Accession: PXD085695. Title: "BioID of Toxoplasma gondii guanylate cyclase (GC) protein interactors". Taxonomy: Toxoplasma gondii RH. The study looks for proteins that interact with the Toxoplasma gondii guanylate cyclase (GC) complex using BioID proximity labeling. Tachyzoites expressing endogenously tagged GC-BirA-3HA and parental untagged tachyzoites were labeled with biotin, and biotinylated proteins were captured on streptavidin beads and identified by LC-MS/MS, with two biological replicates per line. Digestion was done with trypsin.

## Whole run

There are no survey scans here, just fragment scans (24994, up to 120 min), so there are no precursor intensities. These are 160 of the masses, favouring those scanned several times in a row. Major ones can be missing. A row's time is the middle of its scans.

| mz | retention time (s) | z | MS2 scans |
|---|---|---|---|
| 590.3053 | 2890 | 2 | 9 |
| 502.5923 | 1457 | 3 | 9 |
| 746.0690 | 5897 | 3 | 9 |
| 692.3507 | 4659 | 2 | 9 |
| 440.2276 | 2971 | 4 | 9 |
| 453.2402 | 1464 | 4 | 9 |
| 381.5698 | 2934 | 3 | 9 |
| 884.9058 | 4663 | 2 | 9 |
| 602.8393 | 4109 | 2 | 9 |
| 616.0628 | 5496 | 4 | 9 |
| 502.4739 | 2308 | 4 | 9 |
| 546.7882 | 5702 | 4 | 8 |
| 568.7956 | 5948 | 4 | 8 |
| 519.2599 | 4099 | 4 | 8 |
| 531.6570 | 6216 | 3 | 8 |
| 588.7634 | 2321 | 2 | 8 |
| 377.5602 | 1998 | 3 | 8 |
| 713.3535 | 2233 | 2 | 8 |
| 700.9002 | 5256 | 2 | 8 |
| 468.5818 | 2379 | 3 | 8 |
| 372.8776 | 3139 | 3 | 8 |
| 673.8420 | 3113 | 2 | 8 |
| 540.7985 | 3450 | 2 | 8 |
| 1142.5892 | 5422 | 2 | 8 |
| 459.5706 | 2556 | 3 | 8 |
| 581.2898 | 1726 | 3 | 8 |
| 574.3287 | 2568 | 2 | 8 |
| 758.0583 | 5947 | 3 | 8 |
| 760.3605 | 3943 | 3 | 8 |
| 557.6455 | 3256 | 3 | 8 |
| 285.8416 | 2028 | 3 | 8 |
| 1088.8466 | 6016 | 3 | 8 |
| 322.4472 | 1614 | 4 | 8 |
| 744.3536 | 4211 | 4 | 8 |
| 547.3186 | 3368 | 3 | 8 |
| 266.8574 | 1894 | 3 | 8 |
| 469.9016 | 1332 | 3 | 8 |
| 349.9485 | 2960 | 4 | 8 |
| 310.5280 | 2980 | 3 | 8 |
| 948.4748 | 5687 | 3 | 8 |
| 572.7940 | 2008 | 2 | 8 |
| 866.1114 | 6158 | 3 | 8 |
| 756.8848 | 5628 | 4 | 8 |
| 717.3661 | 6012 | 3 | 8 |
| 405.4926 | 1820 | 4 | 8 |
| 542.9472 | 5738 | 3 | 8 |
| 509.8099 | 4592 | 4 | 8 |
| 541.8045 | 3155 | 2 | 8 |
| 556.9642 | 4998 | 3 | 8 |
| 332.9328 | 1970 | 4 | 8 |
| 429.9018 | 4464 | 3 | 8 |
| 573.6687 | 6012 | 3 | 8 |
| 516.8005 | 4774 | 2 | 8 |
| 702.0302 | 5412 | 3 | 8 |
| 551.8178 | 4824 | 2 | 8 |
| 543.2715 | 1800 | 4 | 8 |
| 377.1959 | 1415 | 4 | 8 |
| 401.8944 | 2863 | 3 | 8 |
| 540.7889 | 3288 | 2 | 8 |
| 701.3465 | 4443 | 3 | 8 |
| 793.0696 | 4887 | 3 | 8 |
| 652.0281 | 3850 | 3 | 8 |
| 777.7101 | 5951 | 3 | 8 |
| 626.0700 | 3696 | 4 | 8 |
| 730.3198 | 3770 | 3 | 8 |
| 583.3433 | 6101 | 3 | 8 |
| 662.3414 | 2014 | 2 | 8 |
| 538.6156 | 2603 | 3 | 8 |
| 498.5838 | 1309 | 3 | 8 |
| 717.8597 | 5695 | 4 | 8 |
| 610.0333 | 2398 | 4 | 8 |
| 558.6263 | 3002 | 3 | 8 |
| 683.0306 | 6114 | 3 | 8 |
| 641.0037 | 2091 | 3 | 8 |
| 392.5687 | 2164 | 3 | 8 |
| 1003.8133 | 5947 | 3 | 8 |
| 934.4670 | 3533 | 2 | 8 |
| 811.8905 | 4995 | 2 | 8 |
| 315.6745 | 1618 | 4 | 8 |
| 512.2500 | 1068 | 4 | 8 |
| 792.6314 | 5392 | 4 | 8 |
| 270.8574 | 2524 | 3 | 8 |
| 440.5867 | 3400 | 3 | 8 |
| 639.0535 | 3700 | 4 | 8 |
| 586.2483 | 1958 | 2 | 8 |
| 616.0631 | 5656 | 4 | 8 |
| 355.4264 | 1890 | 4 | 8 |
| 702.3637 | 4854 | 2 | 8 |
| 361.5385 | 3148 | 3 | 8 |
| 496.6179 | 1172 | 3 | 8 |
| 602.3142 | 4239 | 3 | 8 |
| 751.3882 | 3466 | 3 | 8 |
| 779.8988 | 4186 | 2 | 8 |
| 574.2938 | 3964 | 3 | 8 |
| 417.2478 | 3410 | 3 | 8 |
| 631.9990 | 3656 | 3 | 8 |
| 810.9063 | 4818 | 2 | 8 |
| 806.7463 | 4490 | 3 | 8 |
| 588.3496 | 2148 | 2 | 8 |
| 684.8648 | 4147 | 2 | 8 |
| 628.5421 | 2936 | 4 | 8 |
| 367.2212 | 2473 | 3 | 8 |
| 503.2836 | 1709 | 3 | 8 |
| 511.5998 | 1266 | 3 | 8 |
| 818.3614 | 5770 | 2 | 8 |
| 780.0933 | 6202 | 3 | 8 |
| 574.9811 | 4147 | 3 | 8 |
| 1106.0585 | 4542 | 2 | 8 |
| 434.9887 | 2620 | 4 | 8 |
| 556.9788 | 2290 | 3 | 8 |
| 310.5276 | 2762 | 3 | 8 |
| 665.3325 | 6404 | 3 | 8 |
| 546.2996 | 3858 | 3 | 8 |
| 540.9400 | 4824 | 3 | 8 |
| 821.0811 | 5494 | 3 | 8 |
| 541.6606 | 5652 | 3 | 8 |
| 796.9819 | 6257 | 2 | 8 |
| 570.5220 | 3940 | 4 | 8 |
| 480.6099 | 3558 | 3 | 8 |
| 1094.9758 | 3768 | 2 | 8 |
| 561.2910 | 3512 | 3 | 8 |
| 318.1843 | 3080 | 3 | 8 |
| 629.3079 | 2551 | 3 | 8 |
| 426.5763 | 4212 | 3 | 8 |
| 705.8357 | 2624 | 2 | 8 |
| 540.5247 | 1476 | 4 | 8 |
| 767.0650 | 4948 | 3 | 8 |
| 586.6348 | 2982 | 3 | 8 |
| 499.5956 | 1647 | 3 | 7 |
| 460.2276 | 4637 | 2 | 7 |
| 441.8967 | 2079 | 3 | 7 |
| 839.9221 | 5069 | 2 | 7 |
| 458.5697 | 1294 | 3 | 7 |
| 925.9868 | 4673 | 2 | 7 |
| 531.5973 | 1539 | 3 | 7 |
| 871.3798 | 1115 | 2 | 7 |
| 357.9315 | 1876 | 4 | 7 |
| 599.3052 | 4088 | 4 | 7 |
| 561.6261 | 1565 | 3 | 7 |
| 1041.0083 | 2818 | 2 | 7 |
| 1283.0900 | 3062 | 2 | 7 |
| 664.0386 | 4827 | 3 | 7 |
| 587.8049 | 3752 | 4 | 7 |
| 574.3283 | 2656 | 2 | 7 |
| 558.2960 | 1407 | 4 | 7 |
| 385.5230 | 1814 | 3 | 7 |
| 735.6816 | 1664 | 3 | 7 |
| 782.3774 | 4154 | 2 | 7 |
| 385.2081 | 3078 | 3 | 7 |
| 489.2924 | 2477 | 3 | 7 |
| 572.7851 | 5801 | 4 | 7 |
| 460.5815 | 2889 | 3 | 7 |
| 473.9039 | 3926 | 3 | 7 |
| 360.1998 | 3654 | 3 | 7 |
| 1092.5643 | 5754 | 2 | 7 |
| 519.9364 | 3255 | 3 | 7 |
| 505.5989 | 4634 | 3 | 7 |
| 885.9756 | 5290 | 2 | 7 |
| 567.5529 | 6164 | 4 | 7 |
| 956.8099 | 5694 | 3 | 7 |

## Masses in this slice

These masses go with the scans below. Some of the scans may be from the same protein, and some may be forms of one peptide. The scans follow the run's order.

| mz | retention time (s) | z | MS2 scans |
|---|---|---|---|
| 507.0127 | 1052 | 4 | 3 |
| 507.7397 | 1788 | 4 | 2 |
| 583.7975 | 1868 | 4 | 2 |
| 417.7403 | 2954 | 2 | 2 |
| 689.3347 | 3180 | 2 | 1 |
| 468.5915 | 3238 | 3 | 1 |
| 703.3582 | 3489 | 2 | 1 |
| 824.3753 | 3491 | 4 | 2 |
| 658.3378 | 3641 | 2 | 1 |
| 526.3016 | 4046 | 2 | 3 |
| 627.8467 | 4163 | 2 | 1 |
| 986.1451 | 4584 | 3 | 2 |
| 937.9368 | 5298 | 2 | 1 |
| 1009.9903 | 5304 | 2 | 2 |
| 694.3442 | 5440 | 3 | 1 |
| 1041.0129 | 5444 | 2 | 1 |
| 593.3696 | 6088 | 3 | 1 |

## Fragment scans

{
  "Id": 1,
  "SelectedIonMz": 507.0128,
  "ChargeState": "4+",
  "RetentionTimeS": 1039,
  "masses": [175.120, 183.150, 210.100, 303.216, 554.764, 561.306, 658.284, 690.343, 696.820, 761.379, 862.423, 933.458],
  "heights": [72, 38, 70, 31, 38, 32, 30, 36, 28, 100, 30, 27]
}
Ion assignments:
175.120  y1 +R
303.216  y2 +K
561.306  y4 +EE
690.343  y5 +E
761.379  y6 +A
862.423  y7 +T
933.458  y8 +A
183.150  a2
Candidate peptides:
#1 LPPPNSQKTEATAEEEKR | 0.90
Source protein: Polypyrimidine track-binding protein, putative (BN1205_084070, B9PTG9)

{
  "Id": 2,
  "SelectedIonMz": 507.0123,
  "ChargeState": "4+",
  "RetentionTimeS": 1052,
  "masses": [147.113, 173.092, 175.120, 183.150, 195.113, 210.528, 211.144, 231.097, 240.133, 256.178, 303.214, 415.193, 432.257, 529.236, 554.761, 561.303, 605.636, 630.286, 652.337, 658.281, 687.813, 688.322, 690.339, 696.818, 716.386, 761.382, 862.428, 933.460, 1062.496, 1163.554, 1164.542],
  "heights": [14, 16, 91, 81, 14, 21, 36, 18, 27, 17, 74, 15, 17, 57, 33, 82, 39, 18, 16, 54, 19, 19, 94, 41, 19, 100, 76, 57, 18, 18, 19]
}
The same precursor as scan 1 and at about the same time. Shared peaks include scan 1's y1, y2, y4, y5, y6, y7 and y8.
Ion assignments:
175.120  y1 +R
303.214  y2 +K
432.257  y3 +E
561.303  y4 +E
690.339  y5 +E
761.382  y6 +A
862.428  y7 +T
933.460  y8 +A
1062.496  y9 +E
1163.554  y10 +T
605.636  y16^3+
211.144  b2 +LP
716.386  b7-H2O
183.150  a2
173.092  int(AT)
195.113  int(PP)
231.097  int(TE)
652.337  int(PPNSQK)
Candidate peptides:
#1 LPPPNSQKTEATAEEEKR | 0.99
Source protein: Polypyrimidine track-binding protein, putative (BN1205_084070, B9PTG9)

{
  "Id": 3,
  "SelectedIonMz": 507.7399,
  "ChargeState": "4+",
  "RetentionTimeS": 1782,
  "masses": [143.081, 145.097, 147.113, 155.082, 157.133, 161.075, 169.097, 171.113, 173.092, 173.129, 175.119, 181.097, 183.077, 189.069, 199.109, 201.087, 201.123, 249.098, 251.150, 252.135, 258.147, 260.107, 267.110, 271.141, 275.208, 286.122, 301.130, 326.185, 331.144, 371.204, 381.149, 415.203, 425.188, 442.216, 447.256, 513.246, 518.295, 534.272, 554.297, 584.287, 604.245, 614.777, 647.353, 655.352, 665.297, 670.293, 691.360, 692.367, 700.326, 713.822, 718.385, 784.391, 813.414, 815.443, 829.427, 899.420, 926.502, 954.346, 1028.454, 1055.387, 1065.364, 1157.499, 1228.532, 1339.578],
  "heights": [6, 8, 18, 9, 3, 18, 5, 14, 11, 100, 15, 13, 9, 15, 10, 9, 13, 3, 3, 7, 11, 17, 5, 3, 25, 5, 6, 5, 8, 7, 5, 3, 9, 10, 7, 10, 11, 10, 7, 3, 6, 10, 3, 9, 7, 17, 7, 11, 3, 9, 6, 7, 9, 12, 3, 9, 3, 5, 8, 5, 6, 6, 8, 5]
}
Ion assignments:
147.113  y1 +K
275.208  y2 +K
447.256  y4 +GD
518.295  y5 +A
655.352  y6 +H
784.391  y7 +E
899.420  y8 +D
1028.454  y9 +E
1157.499  y10 +E
1228.532  y11 +A
614.777  y11^2+
665.297  y12^2+ +T
713.822  y13^2+ +P
201.123  b2 +SL
258.147  b3 +G
442.216  b5-H2O
513.246  b6-H2O
584.287  b7-H2O
173.129  a2
143.081  int(AA)
145.097  int(TA-CO)
155.082  int(TA-H2O)
161.075  int(GM-CO)
169.097  int(AP)
171.113  int(LG)
173.092  int(TA)
181.097  int(PT-H2O)
183.077  int(AE-H2O)
189.069  int(GM)
199.109  int(PT)
201.087  int(AE)
249.098  int(EH-H2O)
260.107  int(GMA)
267.110  int(EH)
331.144  int(GMAA)
381.149  int(HAGD)
Candidate peptides:
#1 SLGMAAAPTAEEDEHAGDKK | 0.99
Source protein: Histidine--tRNA ligase, cytoplasmic (TGRH88_032790, A0A7J6K6H5)

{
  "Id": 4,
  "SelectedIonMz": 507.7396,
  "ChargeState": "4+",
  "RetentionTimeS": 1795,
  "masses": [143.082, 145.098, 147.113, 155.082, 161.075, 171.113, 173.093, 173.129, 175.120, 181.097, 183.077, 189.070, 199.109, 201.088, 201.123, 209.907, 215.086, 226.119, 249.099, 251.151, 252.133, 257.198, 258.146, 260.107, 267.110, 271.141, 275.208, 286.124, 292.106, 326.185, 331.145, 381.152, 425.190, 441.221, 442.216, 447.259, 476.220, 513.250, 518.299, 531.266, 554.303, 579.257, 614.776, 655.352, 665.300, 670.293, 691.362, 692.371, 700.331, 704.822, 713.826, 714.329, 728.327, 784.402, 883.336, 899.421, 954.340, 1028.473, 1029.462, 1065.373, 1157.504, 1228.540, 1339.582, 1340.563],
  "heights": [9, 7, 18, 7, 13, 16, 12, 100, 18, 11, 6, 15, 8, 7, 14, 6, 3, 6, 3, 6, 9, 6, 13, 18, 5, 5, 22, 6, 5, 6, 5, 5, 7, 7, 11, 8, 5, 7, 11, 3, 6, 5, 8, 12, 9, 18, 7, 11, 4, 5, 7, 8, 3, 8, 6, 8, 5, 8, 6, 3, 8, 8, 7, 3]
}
The same precursor as scan 3 and at about the same time. Recurring here: scan 3's y7, y8, y9, y10, y11, y11^2+, y12^2+ and y13^2+.
Ion assignments:
147.113  y1 +K
275.208  y2 +K
447.259  y4 +GD
518.299  y5 +A
655.352  y6 +H
784.402  y7 +E
899.421  y8 +D
1028.473  y9 +E
1157.504  y10 +E
579.257  y10^2+
1228.540  y11 +A
614.776  y11^2+
665.300  y12^2+ +T
713.826  y13^2+ +P
476.220  y13^3+
201.123  b2 +SL
258.146  b3 +G
531.266  b6 +MAA
257.198  y2-H2O
704.822  y13-H2O^2+
442.216  b5-H2O
513.250  b6-H2O
173.129  a2
143.082  int(AA)
145.098  int(TA-CO)
155.082  int(TA-H2O)
161.075  int(GM-CO)
171.113  int(LG)
173.093  int(TA)
181.097  int(PT-H2O)
183.077  int(AE-H2O)
189.070  int(GM)
199.109  int(PT)
201.088  int(AE)
249.099  int(EH-H2O)
260.107  int(GMA)
267.110  int(EH)
331.145  int(GMAA)
381.152  int(HAGD)
714.329  y13^2+ M+1
Candidate peptides:
#1 SLGMAAAPTAEEDEHAGDKK | 0.99
Source protein: Histidine--tRNA ligase, cytoplasmic (TGRH88_032790, A0A7J6K6H5)

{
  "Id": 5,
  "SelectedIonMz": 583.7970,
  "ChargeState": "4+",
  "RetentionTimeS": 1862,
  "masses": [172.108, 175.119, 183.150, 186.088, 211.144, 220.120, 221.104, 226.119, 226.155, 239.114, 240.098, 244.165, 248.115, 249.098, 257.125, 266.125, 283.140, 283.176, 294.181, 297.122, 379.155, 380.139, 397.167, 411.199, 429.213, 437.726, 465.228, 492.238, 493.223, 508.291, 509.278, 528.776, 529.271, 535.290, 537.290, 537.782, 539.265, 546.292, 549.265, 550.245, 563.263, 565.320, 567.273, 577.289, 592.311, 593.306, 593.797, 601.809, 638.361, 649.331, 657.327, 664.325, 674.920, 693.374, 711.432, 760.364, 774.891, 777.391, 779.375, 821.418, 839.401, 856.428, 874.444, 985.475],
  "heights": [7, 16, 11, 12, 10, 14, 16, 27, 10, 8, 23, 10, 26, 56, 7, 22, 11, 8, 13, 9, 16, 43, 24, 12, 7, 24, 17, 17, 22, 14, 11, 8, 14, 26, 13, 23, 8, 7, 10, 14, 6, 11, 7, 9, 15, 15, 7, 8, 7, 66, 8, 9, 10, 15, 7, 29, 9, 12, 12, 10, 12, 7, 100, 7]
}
Ion assignments:
294.181  y2 +FK
535.290  y5 +PGS
592.311  y6 +G
649.331  y7 +G
777.391  y8 +Q
874.444  y9 +P
437.726  y9^2+
266.125  b2 +QH
397.167  b3 +M
567.273  b5 +IG
664.325  b6 +P
537.782  b11^2+
601.809  b12^2+ +Q
760.364  y8-NH3
856.428  y9-H2O
429.213  y9-NH3^2+
985.475  y10-NH3
248.115  b2-H2O
249.098  b2-NH3
379.155  b3-H2O
380.139  b3-NH3
492.238  b4-H2O
493.223  b4-NH3
549.265  b5-H2O
550.245  b5-NH3
528.776  b11-H2O^2+
529.271  b11-NH3^2+
657.327  b13-NH3^2+
186.088  int(GQ)
226.119  int(QP)
226.155  int(PK)
257.125  int(QQ)
283.140  int(PQG)
283.176  int(GPK)
411.199  int(QPQG)
508.291  int(PKPGAG)
Candidate peptides:
#1 QHMIGPKPGAGQQQPQGGPGSFK | 0.99
Source protein: Polyadenylate-binding protein (BN1205_065695, A0A125YFB9)

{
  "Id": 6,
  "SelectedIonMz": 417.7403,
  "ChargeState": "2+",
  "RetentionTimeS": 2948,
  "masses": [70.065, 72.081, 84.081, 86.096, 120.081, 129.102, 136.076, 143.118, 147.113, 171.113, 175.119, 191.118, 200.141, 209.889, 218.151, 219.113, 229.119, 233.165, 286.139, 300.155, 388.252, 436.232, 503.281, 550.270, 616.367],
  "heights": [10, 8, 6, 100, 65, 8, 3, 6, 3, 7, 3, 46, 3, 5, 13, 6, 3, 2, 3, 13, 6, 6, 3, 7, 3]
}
Ion assignments:
147.113  y1 +K
218.151  y2 +A
388.252  y4 +AV
503.281  y5 +D
616.367  y6 +L
219.113  b2 +AF
129.102  y1-H2O
200.141  y2-H2O
191.118  a2
143.118  int(AV-CO)
171.113  int(AV)
229.119  int(LD)
286.139  int(DAV)
300.155  int(LDA)
72.081  imm. V
84.081  imm. K-NH3
86.096  imm. L/I
120.081  imm. F
Candidate peptides:
#1 AFLDAVAK | 0.99
Source protein: Histidine--tRNA ligase, cytoplasmic (TGRH88_032790, A0A7J6K6H5)

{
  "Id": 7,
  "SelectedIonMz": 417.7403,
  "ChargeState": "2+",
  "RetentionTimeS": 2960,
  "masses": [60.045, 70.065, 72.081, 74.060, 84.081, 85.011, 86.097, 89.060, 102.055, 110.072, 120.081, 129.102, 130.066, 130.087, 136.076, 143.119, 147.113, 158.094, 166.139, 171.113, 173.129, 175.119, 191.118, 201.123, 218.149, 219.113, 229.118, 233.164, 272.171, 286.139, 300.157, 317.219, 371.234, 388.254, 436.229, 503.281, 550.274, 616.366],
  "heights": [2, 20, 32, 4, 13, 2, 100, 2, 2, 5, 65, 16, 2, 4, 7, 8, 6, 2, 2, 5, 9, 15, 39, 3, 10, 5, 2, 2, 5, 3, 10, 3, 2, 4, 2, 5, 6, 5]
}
The same precursor as scan 6 and at about the same time. Recurring here: scan 6's b2, y1, y2, y4, y5 and y6.
Ion assignments:
147.113  y1 +K
218.149  y2 +A
317.219  y3 +V
388.254  y4 +A
503.281  y5 +D
616.366  y6 +L
219.113  b2 +AF
129.102  y1-H2O
130.087  y1-NH3
201.123  y2-NH3
371.234  y4-NH3
191.118  a2
143.119  int(AV-CO)
171.113  int(AV)
229.118  int(LD)
286.139  int(DAV)
300.157  int(LDA)
72.081  imm. V
84.081  imm. K-NH3
86.097  imm. L/I
120.081  imm. F
Candidate peptides:
#1 AFLDAVAK | 0.99
Source protein: Histidine--tRNA ligase, cytoplasmic (TGRH88_032790, A0A7J6K6H5)

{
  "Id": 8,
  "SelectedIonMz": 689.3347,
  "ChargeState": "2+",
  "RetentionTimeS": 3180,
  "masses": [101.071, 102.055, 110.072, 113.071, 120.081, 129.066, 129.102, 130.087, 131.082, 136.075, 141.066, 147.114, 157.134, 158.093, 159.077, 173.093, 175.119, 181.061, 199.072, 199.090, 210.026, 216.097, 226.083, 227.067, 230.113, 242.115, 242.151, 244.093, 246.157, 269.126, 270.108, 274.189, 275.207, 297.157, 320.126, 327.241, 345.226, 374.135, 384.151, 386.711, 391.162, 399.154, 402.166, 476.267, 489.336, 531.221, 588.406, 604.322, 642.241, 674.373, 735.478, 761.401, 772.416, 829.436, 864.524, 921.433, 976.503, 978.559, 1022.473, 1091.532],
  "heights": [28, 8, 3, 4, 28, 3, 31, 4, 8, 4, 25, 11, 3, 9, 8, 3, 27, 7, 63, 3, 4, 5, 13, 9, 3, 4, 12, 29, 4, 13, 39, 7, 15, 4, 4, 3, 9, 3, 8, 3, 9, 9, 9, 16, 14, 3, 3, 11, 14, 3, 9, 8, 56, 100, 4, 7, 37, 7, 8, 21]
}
Ion assignments:
175.119  y1 +R
274.189  y2 +V
345.226  y3 +A
476.267  y4 +M
604.322  y5 +Q
772.416  y7 +PA
386.711  y7^2+
829.436  y8 +G
976.503  y9 +F
1091.532  y10 +D
159.077  b2 +GT
402.166  b4 +QD
158.093  y1-NH3
141.066  b2-H2O
269.126  b3-H2O
270.108  b3-NH3
384.151  b4-H2O
531.221  b5-H2O
131.082  a2
216.097  int(QD-CO)
230.113  int(TQ)
244.093  int(QD)
297.157  int(PAQ)
320.126  int(DFG)
391.162  int(QDF)
101.071  imm. Q
120.081  imm. F
Candidate peptides:
#1 GTQDFGPAQMAVR | 0.99
Source protein: Histidine--tRNA ligase, cytoplasmic (TGRH88_032790, A0A7J6K6H5)

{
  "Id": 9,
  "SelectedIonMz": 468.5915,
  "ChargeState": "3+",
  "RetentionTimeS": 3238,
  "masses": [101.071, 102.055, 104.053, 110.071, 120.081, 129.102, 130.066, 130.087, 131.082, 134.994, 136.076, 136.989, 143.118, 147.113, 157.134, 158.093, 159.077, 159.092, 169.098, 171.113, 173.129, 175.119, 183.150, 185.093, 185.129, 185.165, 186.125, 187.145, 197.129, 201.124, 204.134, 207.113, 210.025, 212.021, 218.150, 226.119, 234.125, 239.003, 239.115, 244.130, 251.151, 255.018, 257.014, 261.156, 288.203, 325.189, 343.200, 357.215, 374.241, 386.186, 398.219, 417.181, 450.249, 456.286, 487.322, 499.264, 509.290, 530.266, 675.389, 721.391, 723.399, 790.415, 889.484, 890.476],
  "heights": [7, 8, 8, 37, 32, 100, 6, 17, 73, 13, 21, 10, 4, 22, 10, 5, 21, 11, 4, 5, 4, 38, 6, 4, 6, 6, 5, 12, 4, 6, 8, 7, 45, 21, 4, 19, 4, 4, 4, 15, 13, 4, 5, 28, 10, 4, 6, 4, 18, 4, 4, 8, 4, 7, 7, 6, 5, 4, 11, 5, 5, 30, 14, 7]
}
Ion assignments:
147.113  y1 +K
204.134  y2 +G
261.156  y3 +G
131.082  y3^2+
374.241  y4 +I
487.322  y5 +L
675.389  y7 +GM
790.415  y8 +N[+0.9840]
889.484  y9 +V
509.290  y10^2+ +K
159.077  b2 +SA
129.102  y1-H2O
130.087  y1-NH3
186.125  y2-H2O
244.130  y3-NH3
357.215  y4-NH3
343.200  int(DKV)
417.181  int(N[+0.9840]GML)
456.286  int(IDKV)
104.053  imm. M
Candidate peptides:
#1 SAIDKVN[+0.9840]GMLIGGK | 0.99
Source protein: Polyadenylate-binding protein (BN1205_065695, A0A125YFB9)

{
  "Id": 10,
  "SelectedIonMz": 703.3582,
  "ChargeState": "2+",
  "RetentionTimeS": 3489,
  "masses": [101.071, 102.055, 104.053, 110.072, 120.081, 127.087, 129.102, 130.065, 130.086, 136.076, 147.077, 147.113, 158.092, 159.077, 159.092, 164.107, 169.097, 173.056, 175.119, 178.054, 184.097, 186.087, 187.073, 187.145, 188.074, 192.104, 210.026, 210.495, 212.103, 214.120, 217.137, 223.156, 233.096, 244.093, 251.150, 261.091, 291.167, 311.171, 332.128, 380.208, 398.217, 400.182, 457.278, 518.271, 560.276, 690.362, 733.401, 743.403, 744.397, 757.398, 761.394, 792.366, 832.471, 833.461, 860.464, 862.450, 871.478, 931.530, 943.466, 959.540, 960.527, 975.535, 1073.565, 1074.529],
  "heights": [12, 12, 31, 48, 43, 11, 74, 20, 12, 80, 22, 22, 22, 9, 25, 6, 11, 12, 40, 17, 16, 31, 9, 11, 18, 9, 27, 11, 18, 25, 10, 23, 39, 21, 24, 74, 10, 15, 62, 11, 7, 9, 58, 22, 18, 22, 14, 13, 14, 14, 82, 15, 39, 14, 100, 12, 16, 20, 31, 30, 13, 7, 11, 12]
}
Ion assignments:
147.077  y2 +GA
518.271  b4
690.362  b6 +TA
761.394  b7 +A
860.464  b8 +V
959.540  b9 +V
1073.565  b10 +N
244.093  y3-H2O
733.401  a7
832.471  a8
400.182  int(VNAD)
120.081  imm. F
Candidate peptides:
#1 RVFDTAAVVNADGA | 0.99
Source protein: Histidine--tRNA ligase, cytoplasmic (TGRH88_032790, A0A7J6K6H5)

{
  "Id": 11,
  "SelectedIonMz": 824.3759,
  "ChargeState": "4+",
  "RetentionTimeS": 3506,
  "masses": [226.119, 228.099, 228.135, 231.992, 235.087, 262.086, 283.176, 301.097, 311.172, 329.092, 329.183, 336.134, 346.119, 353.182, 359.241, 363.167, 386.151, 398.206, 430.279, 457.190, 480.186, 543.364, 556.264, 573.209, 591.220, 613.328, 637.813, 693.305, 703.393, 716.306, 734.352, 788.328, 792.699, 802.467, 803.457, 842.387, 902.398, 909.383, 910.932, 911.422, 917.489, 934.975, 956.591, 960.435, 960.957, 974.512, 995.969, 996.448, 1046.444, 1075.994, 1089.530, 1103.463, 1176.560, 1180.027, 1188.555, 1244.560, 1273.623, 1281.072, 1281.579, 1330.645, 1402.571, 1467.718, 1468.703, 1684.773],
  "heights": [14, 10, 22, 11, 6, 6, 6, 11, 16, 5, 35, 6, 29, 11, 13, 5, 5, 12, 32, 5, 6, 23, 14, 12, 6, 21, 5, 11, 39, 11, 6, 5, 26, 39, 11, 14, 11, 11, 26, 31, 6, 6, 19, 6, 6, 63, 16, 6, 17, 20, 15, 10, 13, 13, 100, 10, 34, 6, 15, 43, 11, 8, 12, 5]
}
Ion assignments:
359.241  y3 +ALR
430.279  y4 +A
543.364  y5 +L
703.393  y6 +C[+57.0215]
802.467  y7 +V
917.489  y8 +D
974.512  y9 +G
1089.530  y10 +D
1176.560  y11 +S
1273.623  y12 +P
1330.645  y13 +G
1467.718  y14 +H
734.352  y14^2+
842.387  y16^2+ +SE
910.932  y17^2+ +H
995.969  y19^2+ +AV
1075.994  y20^2+ +C[+57.0215]
1188.555  y22^2+ +PQ
792.699  y22^3+
1281.072  y24^2+ +GQ
960.435  y27^3+ +GTC[+57.0215]
228.135  b3 +GGL
329.183  b4 +T
1103.463  b22^2+
902.398  y17-NH3^2+
1180.027  y22-NH3^2+
311.172  b4-H2O
398.206  b5-H2O
556.264  b7-H2O
716.306  b8-H2O
226.119  int(QP)
262.086  int(TC[+57.0215])
346.119  int(C[+57.0215]GQ)
386.151  int(PQC[+57.0215])
457.190  int(PQC[+57.0215]A)
1281.579  y24^2+ M+1
Candidate peptides:
#1 GGLTSGTC[+57.0215]GQPQC[+57.0215]AVHSEHGPSDGDVC[+57.0215]LAALR | 0.99
Source protein: Histidine--tRNA ligase, cytoplasmic (TGRH88_032790, A0A7J6K6H5)

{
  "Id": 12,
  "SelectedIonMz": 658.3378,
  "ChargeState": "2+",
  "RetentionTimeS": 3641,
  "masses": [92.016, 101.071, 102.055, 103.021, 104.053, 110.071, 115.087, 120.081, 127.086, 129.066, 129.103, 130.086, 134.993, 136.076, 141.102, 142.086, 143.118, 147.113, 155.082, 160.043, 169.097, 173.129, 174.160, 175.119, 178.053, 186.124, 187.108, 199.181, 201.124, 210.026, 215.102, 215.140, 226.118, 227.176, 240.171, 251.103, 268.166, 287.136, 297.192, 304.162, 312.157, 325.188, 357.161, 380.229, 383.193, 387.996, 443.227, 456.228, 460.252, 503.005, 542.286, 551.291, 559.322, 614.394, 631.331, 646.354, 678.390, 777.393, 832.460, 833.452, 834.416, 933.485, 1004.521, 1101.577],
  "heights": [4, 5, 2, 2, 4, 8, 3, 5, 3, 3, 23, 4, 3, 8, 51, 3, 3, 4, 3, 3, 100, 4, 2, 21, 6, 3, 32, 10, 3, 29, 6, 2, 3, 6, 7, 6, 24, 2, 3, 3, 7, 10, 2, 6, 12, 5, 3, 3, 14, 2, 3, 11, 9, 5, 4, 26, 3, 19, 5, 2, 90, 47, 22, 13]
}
Ion assignments:
175.119  y1 +R
304.162  y2 +E
460.252  y4 +GV
559.322  y5 +V
646.354  y6 +S
777.393  y7 +M
834.416  y8 +G
933.485  y9 +V
1004.521  y10 +A
1101.577  y11 +P
551.291  y11^2+
215.102  b2 +DV
312.157  b3 +P
383.193  b4 +A
287.136  y2-NH3
443.227  y4-NH3
187.108  a2
141.102  int(PA-CO)
169.097  int(PA)
268.166  int(VPA)
325.188  int(PAVG)
456.228  int(PAVGM)
102.055  imm. E
104.053  imm. M
Candidate peptides:
#1 DVPAVGMSVGVER | 0.99
Source protein: Histidine--tRNA ligase, cytoplasmic (TGRH88_032790, A0A7J6K6H5)

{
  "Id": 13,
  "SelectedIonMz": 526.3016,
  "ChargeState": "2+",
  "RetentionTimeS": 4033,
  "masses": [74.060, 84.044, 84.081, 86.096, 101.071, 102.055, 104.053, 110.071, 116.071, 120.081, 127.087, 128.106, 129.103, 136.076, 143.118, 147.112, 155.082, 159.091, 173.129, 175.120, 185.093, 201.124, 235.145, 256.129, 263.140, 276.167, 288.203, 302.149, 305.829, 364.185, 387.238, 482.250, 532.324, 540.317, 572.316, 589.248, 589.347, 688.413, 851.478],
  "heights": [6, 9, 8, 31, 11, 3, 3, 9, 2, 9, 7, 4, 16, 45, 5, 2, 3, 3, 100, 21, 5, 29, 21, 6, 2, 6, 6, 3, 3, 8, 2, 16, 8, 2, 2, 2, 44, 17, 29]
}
Ion assignments:
175.120  y1 +R
288.203  y2 +I
532.324  y4 +PF
589.347  y5 +G
688.413  y6 +V
851.478  y7 +Y
201.124  b2 +TV
364.185  b3 +Y
572.316  y5-NH3
74.060  a1
173.129  a2
127.087  int(GP-CO)
155.082  int(GP)
235.145  int(VY-CO)
263.140  int(VY)
302.149  int(GPF)
86.096  imm. L/I
120.081  imm. F
136.076  imm. Y
Candidate peptides:
#1 TVYVGPFIR | 0.99
Source protein: Polyadenylate-binding protein (BN1205_065695, A0A125YFB9)

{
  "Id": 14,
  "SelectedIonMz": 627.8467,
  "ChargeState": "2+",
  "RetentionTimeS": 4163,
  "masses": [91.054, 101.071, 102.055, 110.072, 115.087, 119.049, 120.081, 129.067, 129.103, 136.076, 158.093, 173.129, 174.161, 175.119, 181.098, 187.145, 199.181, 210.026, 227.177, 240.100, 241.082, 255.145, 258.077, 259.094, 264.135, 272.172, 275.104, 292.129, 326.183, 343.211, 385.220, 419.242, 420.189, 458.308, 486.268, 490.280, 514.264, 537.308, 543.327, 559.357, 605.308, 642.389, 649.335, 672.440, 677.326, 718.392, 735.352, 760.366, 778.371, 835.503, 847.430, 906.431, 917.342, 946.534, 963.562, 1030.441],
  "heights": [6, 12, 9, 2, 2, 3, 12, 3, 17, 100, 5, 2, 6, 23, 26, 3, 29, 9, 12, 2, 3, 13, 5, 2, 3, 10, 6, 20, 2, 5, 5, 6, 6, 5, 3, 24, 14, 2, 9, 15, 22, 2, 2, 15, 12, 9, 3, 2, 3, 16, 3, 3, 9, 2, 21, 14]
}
Ion assignments:
175.119  y1 +R
458.308  y4 +ALV
559.357  y5 +T
672.440  y6 +L
835.503  y7 +Y
963.562  y8 +Q
292.129  b2 +YQ
420.189  b3 +Q
158.093  y1-NH3
946.534  y8-NH3
537.308  y9-H2O^2+
275.104  b2-NH3
264.135  a2
101.071  imm. Q
136.076  imm. Y
Candidate peptides:
#1 YQQYLTALVR | 0.99
Source protein: Histidine--tRNA ligase, cytoplasmic (TGRH88_032790, A0A7J6K6H5)
Likely co-fragmented peptide: RLDEYTQEEIDAFPR/3 at m/z 627.97, with y2 272.172, b3 385.220, y3 419.242, y4 490.280, b4 514.264, y5 605.308, b5 677.326, y6 718.392, b6 778.371, y7 847.430, b7 906.431

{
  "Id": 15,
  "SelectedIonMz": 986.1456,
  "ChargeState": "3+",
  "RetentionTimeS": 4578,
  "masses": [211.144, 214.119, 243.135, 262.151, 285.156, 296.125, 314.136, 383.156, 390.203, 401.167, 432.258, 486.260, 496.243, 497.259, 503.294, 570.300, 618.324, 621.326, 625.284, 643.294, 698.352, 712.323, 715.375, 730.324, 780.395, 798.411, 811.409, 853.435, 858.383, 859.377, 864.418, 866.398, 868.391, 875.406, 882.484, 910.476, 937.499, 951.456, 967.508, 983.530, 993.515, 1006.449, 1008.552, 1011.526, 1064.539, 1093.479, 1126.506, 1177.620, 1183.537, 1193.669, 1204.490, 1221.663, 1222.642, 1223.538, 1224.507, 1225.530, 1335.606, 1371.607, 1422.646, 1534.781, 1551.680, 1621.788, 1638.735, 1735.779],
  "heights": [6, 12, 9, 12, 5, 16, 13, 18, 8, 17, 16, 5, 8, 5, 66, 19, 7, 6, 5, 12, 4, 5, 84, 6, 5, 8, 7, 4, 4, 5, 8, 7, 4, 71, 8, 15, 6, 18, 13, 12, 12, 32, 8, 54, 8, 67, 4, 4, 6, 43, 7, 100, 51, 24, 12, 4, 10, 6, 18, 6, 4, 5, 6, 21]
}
Ion assignments:
262.151  y2 +SR
432.258  y4 +GL
503.294  y5 +A
618.324  y6 +D
715.375  y7 +P
875.406  y8 +C[+57.0215]
1006.449  y9 +M
1093.479  y10 +S
1335.606  y12 +LE
1422.646  y13 +S
1551.680  y14 +E
1735.779  y16 +PS
868.391  y16^2+
214.119  b2 +NV
285.156  b3 +A
570.300  b5 +ER
811.409  b8 +PGS
910.476  b9 +V
1011.526  b10 +T
1221.663  b12 +PL
1534.781  b15 +PSE
698.352  y7-NH3
858.383  y8-NH3
859.377  y16-H2O^2+
993.515  b10-H2O
497.259  b10-H2O^2+
882.484  a9
983.530  a10
1193.669  a12
211.144  int(PL)
243.135  int(LE)
296.125  int(PSE-H2O)
314.136  int(PSE)
401.167  int(PSES)
643.294  int(PSESLE)
Candidate peptides:
#1 NVAERPGSVTPLPSESLESMC[+57.0215]PDAGLSR | 0.99
Source protein: Histidine--tRNA ligase, cytoplasmic (TGRH88_032790, A0A7J6K6H5)

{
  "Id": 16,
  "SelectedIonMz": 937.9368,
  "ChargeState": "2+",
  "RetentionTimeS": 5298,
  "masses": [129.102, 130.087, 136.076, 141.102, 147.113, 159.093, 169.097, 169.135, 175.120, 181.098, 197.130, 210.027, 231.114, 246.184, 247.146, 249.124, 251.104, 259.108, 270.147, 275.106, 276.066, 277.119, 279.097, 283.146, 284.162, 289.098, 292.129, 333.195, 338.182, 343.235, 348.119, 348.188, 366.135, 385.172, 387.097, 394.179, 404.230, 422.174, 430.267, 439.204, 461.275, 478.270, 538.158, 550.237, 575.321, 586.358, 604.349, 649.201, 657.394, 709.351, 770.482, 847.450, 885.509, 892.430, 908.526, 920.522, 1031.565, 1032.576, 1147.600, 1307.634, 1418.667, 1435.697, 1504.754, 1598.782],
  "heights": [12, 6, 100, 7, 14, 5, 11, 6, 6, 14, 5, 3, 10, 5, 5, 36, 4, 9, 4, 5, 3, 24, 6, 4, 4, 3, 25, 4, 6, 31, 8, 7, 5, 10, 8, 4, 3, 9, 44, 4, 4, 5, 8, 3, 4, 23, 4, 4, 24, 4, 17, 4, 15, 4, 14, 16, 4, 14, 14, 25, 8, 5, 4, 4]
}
Ion assignments:
147.113  y1 +K
246.184  y2 +V
343.235  y3 +P
430.267  y4 +S
586.358  y6 +GV
657.394  y7 +A
770.482  y8 +I
885.509  y9 +D
1032.576  y10 +F
1147.600  y11 +D
1307.634  y12 +C[+57.0215]
1435.697  y13 +Q
277.119  b2 +EF
129.102  y1-H2O
130.087  y1-NH3
1418.667  y13-NH3
709.351  y13-H2O^2+
259.108  b2-H2O
422.174  b3-H2O
550.237  b4-H2O
249.124  a2
169.135  int(PV-CO)
197.130  int(PV)
276.066  int(C[+57.0215]D)
284.162  int(VSP)
289.098  int(QC[+57.0215])
292.129  int(YQ)
538.158  int(C[+57.0215]DFD)
136.076  imm. Y
Candidate peptides:
#1 EFYQC[+57.0215]DFDIAGVSPVK | 0.99
Source protein: Histidine--tRNA ligase, cytoplasmic (TGRH88_032790, A0A7J6K6H5)

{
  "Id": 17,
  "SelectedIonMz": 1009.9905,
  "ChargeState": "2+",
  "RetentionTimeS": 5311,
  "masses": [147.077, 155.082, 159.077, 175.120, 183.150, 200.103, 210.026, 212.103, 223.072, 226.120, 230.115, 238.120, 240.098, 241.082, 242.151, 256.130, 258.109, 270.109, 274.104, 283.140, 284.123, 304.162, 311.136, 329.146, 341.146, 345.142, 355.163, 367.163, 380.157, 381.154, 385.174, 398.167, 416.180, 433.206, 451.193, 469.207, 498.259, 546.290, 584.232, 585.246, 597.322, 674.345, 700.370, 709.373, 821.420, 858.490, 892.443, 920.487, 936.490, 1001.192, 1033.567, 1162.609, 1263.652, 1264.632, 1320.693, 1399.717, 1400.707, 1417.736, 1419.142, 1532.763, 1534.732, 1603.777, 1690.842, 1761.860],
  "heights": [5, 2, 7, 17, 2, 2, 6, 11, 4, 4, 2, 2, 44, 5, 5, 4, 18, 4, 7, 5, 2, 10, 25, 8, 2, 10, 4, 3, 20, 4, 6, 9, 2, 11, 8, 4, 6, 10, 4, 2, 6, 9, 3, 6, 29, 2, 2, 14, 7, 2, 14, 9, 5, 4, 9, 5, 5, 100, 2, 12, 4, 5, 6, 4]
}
Ion assignments:
175.120  y1 +R
304.162  y2 +E
433.206  y3 +E
546.290  y4 +I
674.345  y5 +Q
821.420  y6 +F
920.487  y7 +V
1033.567  y8 +L
1162.609  y9 +E
1263.652  y10 +T
1320.693  y11 +G
1417.736  y12 +P
709.373  y12^2+
1532.763  y13 +D
1690.842  y15 +SA
1761.860  y16 +A
258.109  b2 +EQ
329.146  b3 +A
416.180  b4 +S
1399.717  y12-H2O
1400.707  y12-NH3
700.370  y12-H2O^2+
240.098  b2-H2O
241.082  b2-NH3
311.136  b3-H2O
398.167  b4-H2O
469.207  b5-H2O
584.232  b6-H2O
230.115  a2
155.082  int(PG)
159.077  int(AS)
200.103  int(QA)
238.120  int(PGT-H2O)
242.151  int(QI)
256.130  int(PGT)
270.109  int(DPG)
274.104  int(SAD)
284.123  int(ADP)
341.146  int(ADPG)
345.142  int(ASAD)
385.174  int(PGTE)
498.259  int(PGTEL)
597.322  int(PGTELV)
Candidate peptides:
#1 EQASADPGTELVFQIEER | 0.99
Source protein: Histidine--tRNA ligase, cytoplasmic (TGRH88_032790, A0A7J6K6H5)

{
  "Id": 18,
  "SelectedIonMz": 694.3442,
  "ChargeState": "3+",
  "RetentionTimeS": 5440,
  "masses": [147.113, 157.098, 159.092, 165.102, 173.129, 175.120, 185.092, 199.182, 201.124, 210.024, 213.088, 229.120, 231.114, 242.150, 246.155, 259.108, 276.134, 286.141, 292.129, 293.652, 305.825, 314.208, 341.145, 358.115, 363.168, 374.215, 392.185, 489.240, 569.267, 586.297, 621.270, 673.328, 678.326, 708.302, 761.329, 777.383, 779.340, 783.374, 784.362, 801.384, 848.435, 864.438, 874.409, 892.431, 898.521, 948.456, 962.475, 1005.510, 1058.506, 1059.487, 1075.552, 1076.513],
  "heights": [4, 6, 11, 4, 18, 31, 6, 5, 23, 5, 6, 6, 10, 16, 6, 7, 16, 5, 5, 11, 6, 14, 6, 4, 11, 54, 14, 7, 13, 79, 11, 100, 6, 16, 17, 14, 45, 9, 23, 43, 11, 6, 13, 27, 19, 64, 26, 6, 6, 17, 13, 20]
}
Ion assignments:
175.120  y1 +R
246.155  y2 +A
374.215  y3 +Q
489.240  y4 +D
586.297  y5 +P
293.652  y5^2+
673.328  y6 +S
801.384  y7 +Q
948.456  y8 +F
1076.513  y9 +Q
185.092  b2 +SP
286.141  b3 +T
708.302  b6 +MYQ
779.340  b7 +A
892.431  b8 +L
1005.510  b9 +I
569.267  y5-NH3
783.374  y7-H2O
784.362  y7-NH3
1058.506  y9-H2O
1059.487  y9-NH3
761.329  b7-H2O
874.409  b8-H2O
157.098  a2
213.088  int(PD)
242.150  int(IQ)
276.134  int(QF)
292.129  int(YQ)
341.145  int(PDQ)
363.168  int(YQA)
621.270  int(PTMYQ)
Candidate peptides:
#1 SPTMYQALIQFQSPDQAR | 0.99
Source protein: Polypyrimidine track-binding protein, putative (BN1205_084070, B9PTG9)

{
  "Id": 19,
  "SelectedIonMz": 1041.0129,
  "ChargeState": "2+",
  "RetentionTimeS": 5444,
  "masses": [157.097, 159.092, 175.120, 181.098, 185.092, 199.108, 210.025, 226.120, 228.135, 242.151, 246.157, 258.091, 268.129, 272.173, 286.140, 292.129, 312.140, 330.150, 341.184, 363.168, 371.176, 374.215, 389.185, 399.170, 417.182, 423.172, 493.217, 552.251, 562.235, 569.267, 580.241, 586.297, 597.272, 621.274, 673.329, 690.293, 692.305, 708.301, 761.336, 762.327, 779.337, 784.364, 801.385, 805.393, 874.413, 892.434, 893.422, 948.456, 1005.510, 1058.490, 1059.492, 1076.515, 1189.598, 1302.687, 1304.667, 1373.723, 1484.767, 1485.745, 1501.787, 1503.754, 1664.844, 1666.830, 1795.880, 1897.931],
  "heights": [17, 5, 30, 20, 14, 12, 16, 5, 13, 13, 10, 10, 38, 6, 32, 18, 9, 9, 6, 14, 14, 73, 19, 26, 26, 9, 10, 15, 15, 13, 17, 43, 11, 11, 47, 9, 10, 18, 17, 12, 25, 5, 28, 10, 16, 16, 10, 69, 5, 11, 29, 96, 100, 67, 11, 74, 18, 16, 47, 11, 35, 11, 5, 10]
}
Same neutral mass as scan 18, at another charge and at about the same time. Recurring here: scan 18's y1, y2, y3, y5, y6, y7, y8 and y9.
Ion assignments:
175.120  y1 +R
246.157  y2 +A
374.215  y3 +Q
586.297  y5 +PD
673.329  y6 +S
801.385  y7 +Q
948.456  y8 +F
1076.515  y9 +Q
1189.598  y10 +I
1302.687  y11 +L
1373.723  y12 +A
1501.787  y13 +Q
1664.844  y14 +Y
1795.880  y15 +M
185.092  b2 +SP
286.140  b3 +T
417.182  b4 +M
580.241  b5 +Y
708.301  b6 +Q
779.337  b7 +A
892.434  b8 +L
1005.510  b9 +I
569.267  y5-NH3
784.364  y7-NH3
1059.492  y9-NH3
1484.767  y13-NH3
268.129  b3-H2O
399.170  b4-H2O
562.235  b5-H2O
690.293  b6-H2O
761.336  b7-H2O
874.413  b8-H2O
157.097  a2
389.185  a4
552.251  a5
181.098  int(PT-H2O)
199.108  int(PT)
242.151  int(IQ)
292.129  int(YQ)
312.140  int(PTM-H2O)
330.150  int(PTM)
363.168  int(YQA)
423.172  int(MYQ)
493.217  int(PTMY)
621.274  int(PTMYQ)
692.305  int(PTMYQA)
Candidate peptides:
#1 SPTMYQALIQFQSPDQAR | 0.99
Source protein: Polypyrimidine track-binding protein, putative (BN1205_084070, B9PTG9)

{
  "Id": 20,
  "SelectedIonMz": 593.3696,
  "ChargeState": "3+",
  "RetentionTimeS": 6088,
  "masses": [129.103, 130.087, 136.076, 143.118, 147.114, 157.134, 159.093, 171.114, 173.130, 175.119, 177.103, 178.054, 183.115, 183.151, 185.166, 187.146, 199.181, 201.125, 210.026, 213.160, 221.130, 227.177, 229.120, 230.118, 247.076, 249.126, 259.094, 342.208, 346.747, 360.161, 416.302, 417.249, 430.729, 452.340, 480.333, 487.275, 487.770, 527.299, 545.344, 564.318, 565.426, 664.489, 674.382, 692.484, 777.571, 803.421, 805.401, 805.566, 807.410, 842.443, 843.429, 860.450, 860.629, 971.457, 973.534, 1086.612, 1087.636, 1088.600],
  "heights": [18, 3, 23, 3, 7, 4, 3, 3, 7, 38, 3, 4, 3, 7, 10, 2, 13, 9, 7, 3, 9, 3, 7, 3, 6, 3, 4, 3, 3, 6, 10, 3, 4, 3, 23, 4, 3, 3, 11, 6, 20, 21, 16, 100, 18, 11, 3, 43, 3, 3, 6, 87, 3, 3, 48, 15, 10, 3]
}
Ion assignments:
175.119  y1 +R
416.302  y3 +LK
545.344  y4 +E
674.382  y5 +E
803.421  y6 +E
860.450  y7 +G
430.729  y7^2+
973.534  y8 +L
487.275  y8^2+
1086.612  y9 +I
480.333  b4
692.484  b6 +LV
346.747  b6^2+
805.566  b7 +I
842.443  y7-H2O
843.429  y7-NH3
664.489  a6
777.571  a7
143.118  int(LG-CO)
171.114  int(LG)
185.166  int(LV-CO)
199.181  int(LL-CO)
213.160  int(LV)
227.177  int(LL)
259.094  int(EE)
Candidate peptides:
#1 RIPLLVILGEEELKR | 0.99
Source protein: Histidine--tRNA ligase, cytoplasmic (TGRH88_032790, A0A7J6K6H5)

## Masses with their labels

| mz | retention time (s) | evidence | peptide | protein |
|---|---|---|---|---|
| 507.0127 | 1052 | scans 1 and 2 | LPPPNSQKTEATAEEEKR | Polypyrimidine track-binding protein, putative (B9PTG9) |
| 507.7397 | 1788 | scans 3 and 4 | SLGMAAAPTAEEDEHAGDKK | Histidine--tRNA ligase, cytoplasmic (A0A7J6K6H5) |
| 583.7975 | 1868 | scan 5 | QHMIGPKPGAGQQQPQGGPGSFK | Polyadenylate-binding protein (A0A125YFB9) |
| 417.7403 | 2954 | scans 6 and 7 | AFLDAVAK | Histidine--tRNA ligase, cytoplasmic (A0A7J6K6H5) |
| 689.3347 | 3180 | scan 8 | GTQDFGPAQMAVR | Histidine--tRNA ligase, cytoplasmic (A0A7J6K6H5) |
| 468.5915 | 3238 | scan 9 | SAIDKVN[+0.9840]GMLIGGK | Polyadenylate-binding protein (A0A125YFB9) |
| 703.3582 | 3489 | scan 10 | RVFDTAAVVNADGA | Histidine--tRNA ligase, cytoplasmic (A0A7J6K6H5) |
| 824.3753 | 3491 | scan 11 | GGLTSGTC[+57.0215]GQPQC[+57.0215]AVHSEHGPSDGDVC[+57.0215]LAALR | Histidine--tRNA ligase, cytoplasmic (A0A7J6K6H5) |
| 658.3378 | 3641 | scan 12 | DVPAVGMSVGVER | Histidine--tRNA ligase, cytoplasmic (A0A7J6K6H5) |
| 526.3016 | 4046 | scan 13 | TVYVGPFIR | Polyadenylate-binding protein (A0A125YFB9) |
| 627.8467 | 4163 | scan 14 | YQQYLTALVR | Histidine--tRNA ligase, cytoplasmic (A0A7J6K6H5) |
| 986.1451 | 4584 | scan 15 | NVAERPGSVTPLPSESLESMC[+57.0215]PDAGLSR | Histidine--tRNA ligase, cytoplasmic (A0A7J6K6H5) |
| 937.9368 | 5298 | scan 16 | EFYQC[+57.0215]DFDIAGVSPVK | Histidine--tRNA ligase, cytoplasmic (A0A7J6K6H5) |
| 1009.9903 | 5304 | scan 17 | EQASADPGTELVFQIEER | Histidine--tRNA ligase, cytoplasmic (A0A7J6K6H5) |
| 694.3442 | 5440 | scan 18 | SPTMYQALIQFQSPDQAR | Polypyrimidine track-binding protein, putative (B9PTG9) |
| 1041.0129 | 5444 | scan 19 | SPTMYQALIQFQSPDQAR | Polypyrimidine track-binding protein, putative (B9PTG9) |
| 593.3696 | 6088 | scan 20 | RIPLLVILGEEELKR | Histidine--tRNA ligase, cytoplasmic (A0A7J6K6H5) |

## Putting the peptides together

- Scans 1, 2, 18 and 19: 2 peptides of Polypyrimidine track-binding protein, putative (BN1205_084070, B9PTG9). These scans cover residues 51-68 and 321-338 of its 446 residues.
- Scans 3, 4, 6, 7, 8, 10, 11, 12, 14, 15, 16, 17 and 20: 11 peptides of Histidine--tRNA ligase, cytoplasmic (TGRH88_032790, A0A7J6K6H5). These scans cover residues 423-450, 572-589, 615-622, 646-655, 661-692, 746-758, 855-870, 1058-1070, 1078-1097, 1167-1181 and 1239-1252 of its 1252 residues.
- Scans 5, 9 and 13: 3 peptides of Polyadenylate-binding protein (BN1205_065695, A0A125YFB9). These scans cover residues 226-248 and 629-651 of its 769 residues.